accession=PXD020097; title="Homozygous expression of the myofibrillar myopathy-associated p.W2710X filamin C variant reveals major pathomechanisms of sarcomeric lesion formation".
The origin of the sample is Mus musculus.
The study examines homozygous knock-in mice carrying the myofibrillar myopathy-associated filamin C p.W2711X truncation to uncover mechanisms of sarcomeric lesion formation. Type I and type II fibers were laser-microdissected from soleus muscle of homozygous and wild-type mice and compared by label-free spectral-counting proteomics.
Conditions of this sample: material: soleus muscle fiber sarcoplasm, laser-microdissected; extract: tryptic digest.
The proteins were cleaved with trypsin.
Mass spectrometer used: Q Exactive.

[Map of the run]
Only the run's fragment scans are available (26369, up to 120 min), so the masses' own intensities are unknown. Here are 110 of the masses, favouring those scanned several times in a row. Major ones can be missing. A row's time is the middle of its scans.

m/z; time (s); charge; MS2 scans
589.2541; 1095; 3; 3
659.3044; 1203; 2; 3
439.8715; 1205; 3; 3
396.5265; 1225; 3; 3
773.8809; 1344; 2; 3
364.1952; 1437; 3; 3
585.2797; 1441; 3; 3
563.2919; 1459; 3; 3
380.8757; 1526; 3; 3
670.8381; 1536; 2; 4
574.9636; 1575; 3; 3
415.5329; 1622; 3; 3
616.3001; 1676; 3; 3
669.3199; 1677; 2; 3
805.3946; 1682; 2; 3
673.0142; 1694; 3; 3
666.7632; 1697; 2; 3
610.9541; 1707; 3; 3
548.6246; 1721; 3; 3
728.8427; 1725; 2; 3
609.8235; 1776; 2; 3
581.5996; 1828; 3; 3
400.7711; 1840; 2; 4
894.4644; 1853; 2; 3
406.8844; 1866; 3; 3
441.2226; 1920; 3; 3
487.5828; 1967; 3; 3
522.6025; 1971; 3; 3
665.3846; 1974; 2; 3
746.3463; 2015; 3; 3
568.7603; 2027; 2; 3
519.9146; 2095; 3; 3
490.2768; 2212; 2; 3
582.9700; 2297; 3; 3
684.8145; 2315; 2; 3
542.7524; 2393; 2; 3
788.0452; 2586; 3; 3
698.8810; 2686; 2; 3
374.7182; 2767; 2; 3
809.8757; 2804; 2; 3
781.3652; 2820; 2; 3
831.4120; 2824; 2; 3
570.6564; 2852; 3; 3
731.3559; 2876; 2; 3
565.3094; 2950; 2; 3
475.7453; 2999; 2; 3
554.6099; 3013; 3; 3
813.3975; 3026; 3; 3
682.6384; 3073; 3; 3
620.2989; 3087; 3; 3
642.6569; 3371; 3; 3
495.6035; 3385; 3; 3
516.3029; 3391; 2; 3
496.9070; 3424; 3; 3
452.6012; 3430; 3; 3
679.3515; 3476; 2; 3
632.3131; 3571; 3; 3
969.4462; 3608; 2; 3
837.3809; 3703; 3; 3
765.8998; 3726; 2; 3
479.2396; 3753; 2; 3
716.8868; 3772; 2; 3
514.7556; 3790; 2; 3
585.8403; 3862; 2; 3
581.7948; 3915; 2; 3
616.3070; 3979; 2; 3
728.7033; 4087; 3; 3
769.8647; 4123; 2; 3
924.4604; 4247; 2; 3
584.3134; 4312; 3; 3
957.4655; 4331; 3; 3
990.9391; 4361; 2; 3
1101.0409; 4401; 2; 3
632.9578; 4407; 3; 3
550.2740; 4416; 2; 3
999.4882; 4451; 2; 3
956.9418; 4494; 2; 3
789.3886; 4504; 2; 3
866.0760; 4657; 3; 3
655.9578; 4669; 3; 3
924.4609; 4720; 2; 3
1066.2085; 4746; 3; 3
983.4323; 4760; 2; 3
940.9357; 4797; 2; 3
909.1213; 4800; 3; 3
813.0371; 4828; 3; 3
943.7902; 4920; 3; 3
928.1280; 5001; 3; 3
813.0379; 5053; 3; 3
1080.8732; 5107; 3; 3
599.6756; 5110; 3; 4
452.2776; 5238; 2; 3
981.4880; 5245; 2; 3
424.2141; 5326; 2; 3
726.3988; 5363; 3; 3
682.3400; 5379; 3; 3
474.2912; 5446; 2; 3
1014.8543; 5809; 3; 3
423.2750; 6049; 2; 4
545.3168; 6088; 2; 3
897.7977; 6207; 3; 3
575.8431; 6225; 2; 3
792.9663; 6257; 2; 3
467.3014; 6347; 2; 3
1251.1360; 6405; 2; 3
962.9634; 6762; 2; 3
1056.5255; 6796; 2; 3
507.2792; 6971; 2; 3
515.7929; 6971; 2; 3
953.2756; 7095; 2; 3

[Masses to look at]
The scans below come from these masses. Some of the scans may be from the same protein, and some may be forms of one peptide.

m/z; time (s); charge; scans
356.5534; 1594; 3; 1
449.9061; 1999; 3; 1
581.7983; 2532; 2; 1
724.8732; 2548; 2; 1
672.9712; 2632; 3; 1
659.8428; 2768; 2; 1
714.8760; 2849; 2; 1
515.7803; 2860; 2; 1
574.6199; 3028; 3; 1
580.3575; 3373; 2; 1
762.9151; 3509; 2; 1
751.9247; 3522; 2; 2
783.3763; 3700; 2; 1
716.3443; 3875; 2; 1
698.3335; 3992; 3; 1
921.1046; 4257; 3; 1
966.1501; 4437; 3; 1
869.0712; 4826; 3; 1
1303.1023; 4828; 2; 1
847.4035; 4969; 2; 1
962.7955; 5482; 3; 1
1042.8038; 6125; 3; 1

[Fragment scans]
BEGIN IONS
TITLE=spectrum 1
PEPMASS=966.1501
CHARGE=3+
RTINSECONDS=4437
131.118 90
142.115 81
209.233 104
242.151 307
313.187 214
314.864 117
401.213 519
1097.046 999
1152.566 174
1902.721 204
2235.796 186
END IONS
First choice: LQALYDPINPDRETLDQPSLTDPER
Assignment confidence: 30%
Alternative assignments: IQALYDPINPDRETLDQPSLTDPER [30%]
Leucine and isoleucine cannot be told apart here.
Peaks accounted for (best match): 1097.046 (y_19++), 401.213 (y_3), 242.151 (b_2), 313.187 (b_3)

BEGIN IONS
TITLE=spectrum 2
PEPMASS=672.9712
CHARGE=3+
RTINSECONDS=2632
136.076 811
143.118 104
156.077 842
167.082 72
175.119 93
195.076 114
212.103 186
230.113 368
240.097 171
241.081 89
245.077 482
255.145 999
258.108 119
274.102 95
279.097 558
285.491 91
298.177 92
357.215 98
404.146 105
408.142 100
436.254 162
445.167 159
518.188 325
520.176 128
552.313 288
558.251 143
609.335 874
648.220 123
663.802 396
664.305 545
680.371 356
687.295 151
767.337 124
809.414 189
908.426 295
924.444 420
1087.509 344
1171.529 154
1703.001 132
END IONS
First choice: [Carbamidomethyl]-SENGLEFTSSGSANTETTK
Assignment confidence: 35%
Alternative assignments: n/a
Peaks accounted for: 908.426 (y_9), 445.167 (b_4), 687.295 (b_6), 558.251 (b_5), 274.102 (b_2)

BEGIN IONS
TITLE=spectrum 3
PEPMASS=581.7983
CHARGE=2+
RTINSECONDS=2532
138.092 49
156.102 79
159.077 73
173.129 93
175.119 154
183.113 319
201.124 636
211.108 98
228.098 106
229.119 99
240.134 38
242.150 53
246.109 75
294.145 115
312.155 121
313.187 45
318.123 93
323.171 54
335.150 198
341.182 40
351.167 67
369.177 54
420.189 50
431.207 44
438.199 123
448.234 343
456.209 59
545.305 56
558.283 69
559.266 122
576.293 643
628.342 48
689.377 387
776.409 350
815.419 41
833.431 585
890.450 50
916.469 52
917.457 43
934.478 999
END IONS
First choice: EVTGSIQLC[Carbamidomethyl]R
Assignment confidence: 99%
Alternative assignments: n/a
Peaks accounted for: 934.478 (y_8), 576.293 (y_4), 201.124 (a_2), 833.431 (y_7), 689.377 (y_5), 776.409 (y_6), 448.234 (y_3), 335.150 (y_2), 175.119 (y_1), 559.266 (y_4-NH3), 312.155 (b_3-H2O), 228.098 (TGS-H2O internal), 229.119 (b_2), 211.108 (b_2-H2O), 318.123 (y_2-NH3), 246.109 (TGS internal), 159.077 (TG internal), 558.283 (y_4-H2O), 456.209 (b_5-H2O), 369.177 (b_4-H2O), 242.150 (IQ internal), 916.469 (y_8-H2O), 431.207 (y_3-NH3), 917.457 (y_8-NH3), 815.419 (y_7-H2O)

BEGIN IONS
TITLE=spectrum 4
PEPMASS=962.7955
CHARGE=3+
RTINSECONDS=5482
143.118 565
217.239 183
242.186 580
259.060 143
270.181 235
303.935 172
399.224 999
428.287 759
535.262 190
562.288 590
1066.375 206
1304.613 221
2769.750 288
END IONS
First choice: [Carbamidomethyl]-IVEYLQSYDEITAM[Oxidation]TGDGVNDAPALK
Assignment confidence: 40%
Alternative assignments: n/a
Peaks accounted for: 399.224 (b_3), 428.287 (y_4), 562.288 (b_4), 242.186 (a_2), 143.118 (a_1), 270.181 (b_2), 1304.613 (y_13)

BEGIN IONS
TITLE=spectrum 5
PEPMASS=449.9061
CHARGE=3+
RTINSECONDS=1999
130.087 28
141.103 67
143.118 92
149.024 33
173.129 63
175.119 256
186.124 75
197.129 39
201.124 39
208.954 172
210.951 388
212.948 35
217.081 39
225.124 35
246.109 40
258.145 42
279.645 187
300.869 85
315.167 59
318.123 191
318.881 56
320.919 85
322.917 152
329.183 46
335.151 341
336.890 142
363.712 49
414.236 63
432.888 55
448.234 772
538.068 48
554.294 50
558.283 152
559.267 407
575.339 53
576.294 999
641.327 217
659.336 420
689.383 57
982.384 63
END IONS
Against scan 3, this peptide measures about 185.11 Da heavier. The peaks in common include scan 3's y_1, y_2, y_3, y_4 and y_5. Shifted by that mass: scan 3's b_2 to 414.236 (b_3 here).
First choice: [Carbamidomethyl]-KEVTGSIQLC[Carbamidomethyl]R
Assignment confidence: 85%
Alternative assignments: K[Carbamidomethyl]EVTGSIQLC[Carbamidomethyl]R [5%]
The fragments leave the site open.
Peaks accounted for (best match): 576.294 (y_4), 448.234 (y_3), 659.336 (b_6), 559.267 (y_4-NH3), 335.151 (y_2), 175.119 (y_1), 641.327 (b_6-H2O), 318.123 (y_2-NH3), 558.283 (y_4-H2O), 186.124 (b_1), 173.129 (VT-CO internal), 414.236 (b_3), 315.167 (b_2), 689.383 (y_5), 554.294 (b_5-H2O), 329.183 (SIQ internal), 258.145 (b_4++), 246.109 (TGS internal), 201.124 (VT internal)

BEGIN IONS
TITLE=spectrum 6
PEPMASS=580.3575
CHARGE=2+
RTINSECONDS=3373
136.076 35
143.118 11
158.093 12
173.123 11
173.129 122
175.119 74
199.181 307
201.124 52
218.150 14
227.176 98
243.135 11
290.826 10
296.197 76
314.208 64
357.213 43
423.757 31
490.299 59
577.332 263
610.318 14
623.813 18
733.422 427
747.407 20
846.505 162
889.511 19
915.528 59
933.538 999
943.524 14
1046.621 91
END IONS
First choice: ILSIK[Formyl]STTLR
Assignment confidence: 90%
Alternative assignments: n/a
Peaks accounted for: 933.538 (y_8), 733.422 (y_6), 199.181 (a_2), 577.332 (y_5), 846.505 (y_7), 173.129 (LS-CO internal), 227.176 (b_2), 1046.621 (y_9), 296.197 (b_3-H2O), 175.119 (y_1), 314.208 (b_3), 915.528 (y_8-H2O), 490.299 (y_4), 201.124 (LS internal), 357.213 (SIK[Formyl] internal), 423.757 (y_7++), 158.093 (y_1-NH3)

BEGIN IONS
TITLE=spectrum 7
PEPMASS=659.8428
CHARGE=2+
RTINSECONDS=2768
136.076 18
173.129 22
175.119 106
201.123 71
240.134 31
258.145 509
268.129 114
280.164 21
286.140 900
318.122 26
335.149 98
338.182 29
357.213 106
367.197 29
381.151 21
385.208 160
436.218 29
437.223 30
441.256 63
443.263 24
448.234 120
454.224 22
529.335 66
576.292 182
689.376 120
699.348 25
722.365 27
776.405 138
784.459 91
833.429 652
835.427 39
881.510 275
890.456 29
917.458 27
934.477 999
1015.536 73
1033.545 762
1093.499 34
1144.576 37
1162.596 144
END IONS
Compared with scan 5, the neutral mass is about 29.03 Da lighter. Shared peaks include that scan's y_1, y_2, y_3, y_4 and y_5. Moved by the same mass: scan 5's b_2 to 286.140, b_3 to 385.208.
First choice: K[Formyl]EVTGSIQLC[Carbamidomethyl]R
Assignment confidence: 85%
Alternative assignments: n/a
Peaks accounted for: 934.477 (y_8), 286.140 (b_2), 1033.545 (y_9), 833.429 (y_7), 258.145 (a_2), 576.292 (y_4), 385.208 (b_3), 1162.596 (y_10), 776.405 (y_6), 448.234 (y_3), 689.376 (y_5), 268.129 (b_2-H2O), 175.119 (y_1), 357.213 (a_3), 335.149 (y_2), 1015.536 (y_9-H2O), 201.123 (VT internal), 1144.576 (b_10), 367.197 (b_3-H2O), 917.458 (y_8-NH3), 318.122 (y_2-NH3), 173.129 (VT-CO internal)

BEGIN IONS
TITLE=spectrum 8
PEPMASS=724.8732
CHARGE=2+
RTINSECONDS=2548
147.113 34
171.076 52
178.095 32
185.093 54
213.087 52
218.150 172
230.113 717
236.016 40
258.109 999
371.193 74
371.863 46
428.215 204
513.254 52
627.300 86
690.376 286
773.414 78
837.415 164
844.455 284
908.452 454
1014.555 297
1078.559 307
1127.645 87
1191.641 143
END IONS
First choice: [Carbamidomethyl]-AEIGIAM[Oxidation]GSGTAVAK
Assignment confidence: 60%
Alternative assignments: AE[Carbamidomethyl]IGIAM[Oxidation]GSGTAVAK [10%]
The fragments leave the site open.
Peaks accounted for (best match): 258.109 (b_2), 230.113 (a_2), 908.452 (y_10), 1078.559 (y_12), 1014.555 (y_12-CH4SO), 690.376 (y_8), 844.455 (y_10-CH4SO), 428.215 (b_4), 218.150 (y_2), 837.415 (y_9), 1191.641 (y_13), 1127.645 (y_13-CH4SO), 773.414 (y_9-CH4SO), 371.193 (b_3), 147.113 (y_1)

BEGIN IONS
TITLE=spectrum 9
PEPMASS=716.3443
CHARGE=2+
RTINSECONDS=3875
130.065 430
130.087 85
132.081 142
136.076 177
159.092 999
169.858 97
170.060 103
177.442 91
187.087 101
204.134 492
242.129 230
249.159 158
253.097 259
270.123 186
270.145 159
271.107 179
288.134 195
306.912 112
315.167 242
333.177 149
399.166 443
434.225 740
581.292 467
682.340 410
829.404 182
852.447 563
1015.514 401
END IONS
First choice: WTEYGLTFTE[Carbamidomethyl]K
Assignment confidence: 45%
Alternative assignments: WTEYGLTFTEK[Carbamidomethyl] [25%]
The fragments leave the site open.
Peaks accounted for (best match): 159.092 (immonium W), 434.225 (y_3), 852.447 (y_7), 581.292 (y_4), 399.166 (b_3-H2O), 682.340 (y_5), 1015.514 (y_8), 315.167 (y_2-H2O), 288.134 (b_2), 270.123 (b_2-H2O), 136.076 (immonium Y), 333.177 (y_2), 130.087 (y_1-NH3)

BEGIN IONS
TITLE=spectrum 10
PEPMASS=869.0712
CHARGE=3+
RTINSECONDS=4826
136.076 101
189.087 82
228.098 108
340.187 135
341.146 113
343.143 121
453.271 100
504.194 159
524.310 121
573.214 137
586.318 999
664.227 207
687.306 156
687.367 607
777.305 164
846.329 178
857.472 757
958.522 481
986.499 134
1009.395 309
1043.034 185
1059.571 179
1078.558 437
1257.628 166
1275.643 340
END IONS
First choice: [Carbamidomethyl]-STEEC[Carbamidomethyl]LSYFGVSETTGLTPDQVK
Assignment confidence: 30%
Alternative assignments: STE[Carbamidomethyl]EC[Carbamidomethyl]LSYFGVSETTGLTPDQVK [5%]; STEE[Carbamidomethyl]C[Carbamidomethyl]LSYFGVSETTGLTPDQVK [5%]
The fragments leave the site open.
Peaks accounted for (best match): 586.318 (y_5), 857.472 (y_8), 687.367 (y_6), 958.522 (y_9), 1275.643 (y_12), 1009.395 (b_8-H2O), 664.227 (b_5), 1059.571 (y_10), 846.329 (b_7-H2O), 1257.628 (y_12-H2O), 777.305 (b_6), 504.194 (b_4), 341.146 (PDQ internal), 228.098 (b_2-H2O), 136.076 (immonium Y)

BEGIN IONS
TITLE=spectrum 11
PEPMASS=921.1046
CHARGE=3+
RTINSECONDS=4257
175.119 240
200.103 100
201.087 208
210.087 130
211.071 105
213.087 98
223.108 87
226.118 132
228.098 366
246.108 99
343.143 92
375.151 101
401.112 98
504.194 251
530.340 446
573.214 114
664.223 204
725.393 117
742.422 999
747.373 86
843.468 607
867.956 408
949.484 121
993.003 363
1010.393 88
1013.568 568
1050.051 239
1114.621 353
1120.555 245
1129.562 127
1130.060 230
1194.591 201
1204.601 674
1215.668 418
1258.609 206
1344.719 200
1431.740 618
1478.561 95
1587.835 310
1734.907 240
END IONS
First choice: [Carbamidomethyl]-STEEC[Carbamidomethyl]LSYFGVSETTGLTPDQVKR
Assignment confidence: 75%
Alternative assignments: n/a
Peaks accounted for: 742.422 (y_6), 1431.740 (y_13), 843.468 (y_7), 1013.568 (y_9), 530.340 (y_4), 1215.668 (y_11), 867.956 (y_16++), 228.098 (b_2-H2O), 993.003 (y_18++), 1114.621 (y_10), 1587.835 (y_15), 504.194 (b_4), 1120.555 (y_20-H2O++), 175.119 (y_1), 1734.907 (y_16), 1130.060 (y_20++ 13C), 1258.609 (y_22++), 664.223 (b_5), 1344.719 (y_12), 1129.562 (y_20++), 949.484 (y_17++), 725.393 (y_6-NH3), 375.151 (b_3), 246.108 (b_2), 213.087 (PD internal)

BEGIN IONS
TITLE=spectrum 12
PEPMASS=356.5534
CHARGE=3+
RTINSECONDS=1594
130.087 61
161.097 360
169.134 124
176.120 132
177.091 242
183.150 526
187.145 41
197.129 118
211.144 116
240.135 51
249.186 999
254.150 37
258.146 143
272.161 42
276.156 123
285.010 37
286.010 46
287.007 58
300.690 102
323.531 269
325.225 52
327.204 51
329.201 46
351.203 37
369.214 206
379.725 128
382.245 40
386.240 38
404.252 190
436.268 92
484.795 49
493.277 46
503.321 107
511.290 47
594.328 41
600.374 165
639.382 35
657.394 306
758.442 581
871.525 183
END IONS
First choice: VPLTGPVKEK
Assignment confidence: 99%
Alternative assignments: n/a
Peaks accounted for: 758.442 (y_7), 183.150 (PL-CO internal), 657.394 (y_6), 323.531 (y_9+++), 369.214 (PLTG internal), 404.252 (y_3), 871.525 (y_8), 600.374 (y_5), 258.146 (y_2-H2O), 379.725 (y_7++), 169.134 (a_2), 276.156 (y_2), 197.129 (b_2), 211.144 (PL internal), 503.321 (y_4), 300.690 (y_5++), 436.268 (y_8++), 130.087 (y_1-NH3), 325.225 (PVK internal), 484.795 (y_9++), 329.201 (y_6++), 272.161 (LTG internal), 382.245 (GPVK internal), 386.240 (y_3-H2O), 254.150 (GPV internal), 639.382 (y_6-H2O)

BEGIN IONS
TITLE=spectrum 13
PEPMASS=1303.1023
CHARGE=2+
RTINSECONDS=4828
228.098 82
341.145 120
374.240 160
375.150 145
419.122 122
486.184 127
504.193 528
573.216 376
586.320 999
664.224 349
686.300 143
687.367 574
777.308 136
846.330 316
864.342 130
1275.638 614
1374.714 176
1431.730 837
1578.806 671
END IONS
First choice: [Carbamidomethyl]-STEEC[Carbamidomethyl]LSYFGVSETTGLTPDQVK
Assignment confidence: 75%
Alternative assignments: n/a
Peaks accounted for: 586.320 (y_5), 1431.730 (y_14), 1578.806 (y_15), 1275.638 (y_12), 687.367 (y_6), 504.193 (b_4), 664.224 (b_5), 846.330 (b_7-H2O), 1374.714 (y_13), 374.240 (y_3), 375.150 (b_3), 777.308 (b_6), 864.342 (b_7), 486.184 (b_4-H2O), 419.122 (EEC[Carbamidomethyl] internal), 341.145 (PDQ internal), 228.098 (b_2-H2O)

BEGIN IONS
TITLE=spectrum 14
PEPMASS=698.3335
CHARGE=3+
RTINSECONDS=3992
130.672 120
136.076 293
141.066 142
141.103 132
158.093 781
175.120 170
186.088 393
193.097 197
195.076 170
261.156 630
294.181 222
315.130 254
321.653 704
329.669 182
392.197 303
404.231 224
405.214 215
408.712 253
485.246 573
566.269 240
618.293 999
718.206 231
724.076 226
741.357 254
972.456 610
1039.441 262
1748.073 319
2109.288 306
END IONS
First choice: NAENAIEALKEYEPEMGK[Carbamidomethyl]
Assignment confidence: 30%
Alternative assignments: NAENAIEALKEYEPEM[Carbamidomethyl]GK [10%]
The fragments leave the site open.
Peaks accounted for (best match): 618.293 (y_5), 158.093 (a_2), 261.156 (y_2), 186.088 (b_2), 392.197 (y_3), 136.076 (immonium Y), 1039.441 (y_8), 315.130 (b_3)

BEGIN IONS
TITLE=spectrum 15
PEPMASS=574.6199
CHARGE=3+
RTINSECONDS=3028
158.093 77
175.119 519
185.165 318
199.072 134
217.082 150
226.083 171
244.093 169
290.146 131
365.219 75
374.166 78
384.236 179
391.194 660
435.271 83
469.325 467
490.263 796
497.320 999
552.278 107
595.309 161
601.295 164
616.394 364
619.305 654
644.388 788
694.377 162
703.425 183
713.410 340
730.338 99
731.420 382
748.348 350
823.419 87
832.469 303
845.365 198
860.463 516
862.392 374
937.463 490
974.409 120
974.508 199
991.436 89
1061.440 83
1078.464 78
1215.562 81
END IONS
First choice: [Carbamidomethyl]-RIGIFSENEEVTDR
Assignment confidence: 75%
Alternative assignments: n/a
Peaks accounted for: 497.320 (b_4), 490.263 (y_4), 644.388 (b_5), 391.194 (y_3), 619.305 (y_5), 175.119 (y_1), 860.463 (b_7), 469.325 (a_4), 731.420 (b_6), 862.392 (y_7), 616.394 (a_5), 748.348 (y_6), 713.410 (b_6-H2O), 832.469 (a_7), 974.508 (b_8), 845.365 (y_7-NH3), 703.425 (a_6), 384.236 (b_3), 226.083 (EN-H2O internal), 244.093 (EN internal), 601.295 (y_5-H2O), 217.082 (SE internal), 199.072 (SE-H2O internal), 290.146 (y_2), 974.409 (y_8-NH3), 552.278 (b_9++), 730.338 (y_6-H2O), 991.436 (y_8), 1061.440 (y_9-NH3), 1215.562 (b_10-NH3), 374.166 (y_3-NH3), 1078.464 (y_9), 158.093 (y_1-NH3)

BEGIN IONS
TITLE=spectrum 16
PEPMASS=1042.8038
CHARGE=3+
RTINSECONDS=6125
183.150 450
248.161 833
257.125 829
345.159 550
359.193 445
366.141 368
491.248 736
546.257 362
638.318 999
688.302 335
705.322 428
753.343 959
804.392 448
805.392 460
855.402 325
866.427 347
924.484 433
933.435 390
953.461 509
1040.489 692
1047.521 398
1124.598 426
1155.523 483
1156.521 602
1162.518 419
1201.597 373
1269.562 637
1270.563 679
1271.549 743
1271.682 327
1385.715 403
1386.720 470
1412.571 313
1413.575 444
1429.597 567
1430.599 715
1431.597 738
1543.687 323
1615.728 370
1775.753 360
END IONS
First choice: AGQYDGLVELATIC[Carbamidomethyl]ALC[Carbamidomethyl]NDSSLDFNETK + a sodium ion in place of a proton (+21.982 Da) (site open)
Assignment confidence: 40%
Alternative assignments: n/a
Peaks accounted for: 638.318 (y_5), 753.343 (y_6), 248.161 (y_2), 257.125 (b_3), 1431.597 (y_12 13C2), 491.248 (y_4), 1430.599 (y_12 13C), 1040.489 (y_9), 1270.563 (y_11 13C), 1269.562 (y_11), 1156.521 (y_10 13C), 1429.597 (y_12), 345.159 (IC[Carbamidomethyl]A internal), 953.461 (y_8), 1155.523 (y_10), 805.392 (b_8 13C), 804.392 (b_8), 359.193 (y_3-H2O), 1413.575 (y_12-NH3 13C), 705.322 (b_7), 866.427 (y_7), 688.302 (b_7-NH3), 1412.571 (y_12-NH3)

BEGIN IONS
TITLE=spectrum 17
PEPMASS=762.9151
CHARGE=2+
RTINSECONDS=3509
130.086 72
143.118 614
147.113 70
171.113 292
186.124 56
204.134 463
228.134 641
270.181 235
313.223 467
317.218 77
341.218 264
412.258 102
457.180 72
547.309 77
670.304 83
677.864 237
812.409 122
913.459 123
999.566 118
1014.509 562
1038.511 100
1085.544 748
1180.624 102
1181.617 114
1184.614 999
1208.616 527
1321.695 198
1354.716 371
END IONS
First choice: AVGIVATTGVSTEIGK, carrying a sodium ion in place of a proton (+21.982 Da) at an undetermined site
Assignment confidence: 90%
Alternative assignments: n/a
Peaks accounted for: 1184.614 (y_12), 1085.544 (y_11), 228.134 (b_3), 143.118 (a_2), 1014.509 (y_10), 1208.616 (b_13), 313.223 (a_4), 204.134 (y_2), 1354.716 (y_14), 171.113 (b_2), 341.218 (b_4), 677.864 (y_14++), 270.181 (VGI internal), 1321.695 (b_14), 913.459 (y_9), 812.409 (y_8), 1181.617 (a_13 13C), 1180.624 (a_13), 317.218 (y_3), 130.086 (y_1-NH3), 147.113 (y_1), 186.124 (y_2-H2O)

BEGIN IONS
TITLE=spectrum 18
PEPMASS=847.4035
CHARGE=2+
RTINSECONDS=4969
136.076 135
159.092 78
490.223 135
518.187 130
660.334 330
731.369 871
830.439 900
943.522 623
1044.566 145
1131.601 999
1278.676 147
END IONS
First choice: ADDNFSTIVAAVEEGR
Assignment confidence: 99%
Alternative assignments: n/a
Peaks accounted for: 1131.601 (y_11), 830.439 (y_8), 731.369 (y_7), 943.522 (y_9), 660.334 (y_6), 1278.676 (y_12), 1044.566 (y_10), 490.223 (y_4)

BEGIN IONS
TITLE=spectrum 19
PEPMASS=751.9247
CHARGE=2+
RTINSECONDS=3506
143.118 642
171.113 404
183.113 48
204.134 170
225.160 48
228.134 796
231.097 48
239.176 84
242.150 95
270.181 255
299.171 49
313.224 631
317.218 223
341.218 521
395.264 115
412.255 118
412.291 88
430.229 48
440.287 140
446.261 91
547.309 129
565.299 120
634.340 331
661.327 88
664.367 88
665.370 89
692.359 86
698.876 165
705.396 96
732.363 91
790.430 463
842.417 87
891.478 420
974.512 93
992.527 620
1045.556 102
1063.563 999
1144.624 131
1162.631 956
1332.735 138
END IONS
Against scan 17, this peptide measures about 21.98 Da lighter. Recurring here: that scan's b_2, b_3, b_4, y_2 and y_3. Shifted by that mass: scan 17's y_8 to 790.430, y_9 to 891.478, y_10 to 992.527, y_11 to 1063.563, y_12 to 1162.631.
First choice: AVGIVATTGVSTEIGK
Assignment confidence: 99%
Alternative assignments: n/a
Peaks accounted for: 1063.563 (y_11), 1162.631 (y_12), 228.134 (b_3), 143.118 (a_2), 313.224 (a_4), 992.527 (y_10), 341.218 (b_4), 790.430 (y_8), 891.478 (y_9), 171.113 (b_2), 634.340 (y_6), 270.181 (VGI internal), 317.218 (y_3), 204.134 (y_2), 440.287 (b_5), 1332.735 (y_14), 1144.624 (y_12-H2O), 547.309 (y_5), 1045.556 (y_11-H2O), 974.512 (y_10-H2O), 446.261 (y_4), 412.291 (a_5), 231.097 (TE internal)

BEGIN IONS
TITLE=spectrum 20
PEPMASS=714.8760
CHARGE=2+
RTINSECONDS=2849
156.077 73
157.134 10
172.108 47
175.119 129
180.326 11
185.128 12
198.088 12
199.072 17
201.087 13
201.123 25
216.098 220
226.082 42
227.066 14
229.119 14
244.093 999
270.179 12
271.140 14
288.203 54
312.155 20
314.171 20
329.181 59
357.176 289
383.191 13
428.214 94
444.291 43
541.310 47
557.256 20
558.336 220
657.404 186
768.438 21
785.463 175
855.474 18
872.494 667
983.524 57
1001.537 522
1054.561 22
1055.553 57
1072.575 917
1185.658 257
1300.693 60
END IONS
First choice: [Carbamidomethyl]-QELEQALGIRNT
Assignment confidence: 35%
Alternative assignments: n/a
Peaks accounted for: 872.494 (y_8), 1001.537 (y_9), 216.098 (y_2-H2O), 428.214 (b_3), 983.524 (y_9-H2O), 557.256 (b_4), 855.474 (y_8-NH3)

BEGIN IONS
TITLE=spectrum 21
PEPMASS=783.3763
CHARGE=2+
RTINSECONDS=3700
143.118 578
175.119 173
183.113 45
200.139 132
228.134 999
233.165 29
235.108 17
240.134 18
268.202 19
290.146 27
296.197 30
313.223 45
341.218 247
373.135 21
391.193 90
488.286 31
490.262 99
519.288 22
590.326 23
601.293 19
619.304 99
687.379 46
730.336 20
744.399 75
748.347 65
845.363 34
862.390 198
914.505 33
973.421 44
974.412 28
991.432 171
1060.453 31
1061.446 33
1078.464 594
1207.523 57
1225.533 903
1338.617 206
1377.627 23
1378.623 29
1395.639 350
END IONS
First choice: [Carbamidomethyl]-IGIFSENEEVTDR
Assignment confidence: 85%
Alternative assignments: n/a
Peaks accounted for: 228.134 (b_2), 1225.533 (y_10), 1078.464 (y_9), 143.118 (a_1), 1395.639 (y_12), 341.218 (b_3), 1338.617 (y_11), 862.390 (y_7), 175.119 (y_1), 991.432 (y_8), 200.139 (a_2), 619.304 (y_5), 490.262 (y_4), 391.193 (y_3), 748.347 (y_6), 1207.523 (y_10-H2O), 313.223 (a_3), 973.421 (y_8-H2O), 845.363 (y_7-NH3), 1061.446 (y_9-NH3), 488.286 (b_4), 1060.453 (y_9-H2O), 1378.623 (y_12-NH3), 974.412 (y_8-NH3), 290.146 (y_2), 1377.627 (y_12-H2O), 373.135 (ENE internal), 730.336 (y_6-H2O), 601.293 (y_5-H2O), 235.108 (FS internal)

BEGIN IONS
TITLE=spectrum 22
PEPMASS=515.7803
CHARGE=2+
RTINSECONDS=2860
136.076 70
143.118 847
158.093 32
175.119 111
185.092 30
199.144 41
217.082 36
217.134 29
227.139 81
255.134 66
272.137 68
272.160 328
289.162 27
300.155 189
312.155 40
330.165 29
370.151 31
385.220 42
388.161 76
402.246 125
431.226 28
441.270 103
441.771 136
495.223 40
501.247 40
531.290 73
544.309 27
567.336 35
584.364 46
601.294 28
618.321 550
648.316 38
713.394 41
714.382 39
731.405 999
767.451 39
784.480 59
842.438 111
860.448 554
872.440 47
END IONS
First choice: [Carbamidomethyl]-IEISELNR
Assignment confidence: 85%
Alternative assignments: n/a
Peaks accounted for: 731.405 (y_6), 143.118 (a_1), 860.448 (y_7), 618.321 (y_5), 272.160 (a_2), 300.155 (b_2), 402.246 (y_3), 842.438 (y_7-H2O), 175.119 (y_1), 531.290 (y_4), 272.137 (y_2-NH3), 385.220 (y_3-NH3), 713.394 (y_6-H2O), 312.155 (EIS-H2O internal), 714.382 (y_6-NH3), 217.082 (SE internal), 158.093 (y_1-NH3), 330.165 (EIS internal), 601.294 (y_5-NH3), 289.162 (y_2)

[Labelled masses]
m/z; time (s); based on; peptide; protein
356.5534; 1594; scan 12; VPLTGPVKEK; Atp2a1
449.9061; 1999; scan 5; [Carbamidomethyl]-KEVTGSIQLC[Carbamidomethyl]R (site uncertain); Atp2a1
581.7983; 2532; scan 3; EVTGSIQLC[Carbamidomethyl]R; Atp2a1
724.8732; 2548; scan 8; [Carbamidomethyl]-AEIGIAM[Oxidation]GSGTAVAK (uncertain); Atp2a1 (or a close relative), if the peptide is right
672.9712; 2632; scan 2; [Carbamidomethyl]-SENGLEFTSSGSANTETTK (only a guess); Vdac1, if the peptide is right
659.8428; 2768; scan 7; K[Formyl]EVTGSIQLC[Carbamidomethyl]R; Atp2a1
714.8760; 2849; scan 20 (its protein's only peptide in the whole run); [Carbamidomethyl]-QELEQALGIRNT (only a guess); Smarcd1, if the peptide is right (rests on one peptide)
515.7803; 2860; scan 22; [Carbamidomethyl]-IEISELNR; KRT1 of Homo sapiens (or a close relative), a contaminant
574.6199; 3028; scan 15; [Carbamidomethyl]-RIGIFSENEEVTDR (uncertain); Atp2a1, if the peptide is right
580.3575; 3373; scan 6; ILSIK[Formyl]STTLR; Atp2a1
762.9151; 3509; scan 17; AVGIVATTGVSTEIGK plus a sodium ion in place of a proton (+21.982 Da), site not determined; Atp2a1
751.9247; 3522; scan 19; AVGIVATTGVSTEIGK; Atp2a1
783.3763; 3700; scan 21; [Carbamidomethyl]-IGIFSENEEVTDR; Atp2a1
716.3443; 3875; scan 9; WTEYGLTFTE[Carbamidomethyl]K (only a guess); Vdac1, if the peptide is right
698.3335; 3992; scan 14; NAENAIEALKEYEPEMGK[Carbamidomethyl] (only a guess); Atp2a1 (or a close relative), if the peptide is right
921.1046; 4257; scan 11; [Carbamidomethyl]-STEEC[Carbamidomethyl]LSYFGVSETTGLTPDQVKR (uncertain); Atp2a1, if the peptide is right
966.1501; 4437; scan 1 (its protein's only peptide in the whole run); LQALYDPINPDRETLDQPSLTDPER (only a guess); Tmem143, if the peptide is right (rests on one peptide)
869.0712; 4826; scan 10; [Carbamidomethyl]-STEEC[Carbamidomethyl]LSYFGVSETTGLTPDQVK (only a guess); Atp2a1, if the peptide is right
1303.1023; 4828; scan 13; [Carbamidomethyl]-STEEC[Carbamidomethyl]LSYFGVSETTGLTPDQVK (uncertain); Atp2a1, if the peptide is right
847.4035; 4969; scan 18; ADDNFSTIVAAVEEGR; Atp2a1 (or a close relative)
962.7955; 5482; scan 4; [Carbamidomethyl]-IVEYLQSYDEITAM[Oxidation]TGDGVNDAPALK (only a guess); Atp2a1, if the peptide is right
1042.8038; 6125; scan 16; AGQYDGLVELATIC[Carbamidomethyl]ALC[Carbamidomethyl]NDSSLDFNETK + a sodium ion in place of a proton (+21.982 Da) (site open) (only a guess); Atp2a1, if the peptide is right

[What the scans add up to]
- Scans 3, 5, 6, 7, 12, 17, 18, 19 and 21: 7 peptides of Sarcoplasmic/endoplasmic reticulum calcium ATPase 1 (Atp2a1, Q8R429). These scans cover residues 165-174, 219-234, 535-544, 605-615, 639-651 and 736-751 of its 994 residues. 1 of the peptides could also come from a close relative. Scans 4, 8, 10, 11, 13, 14, 15 and 16 may belong here too.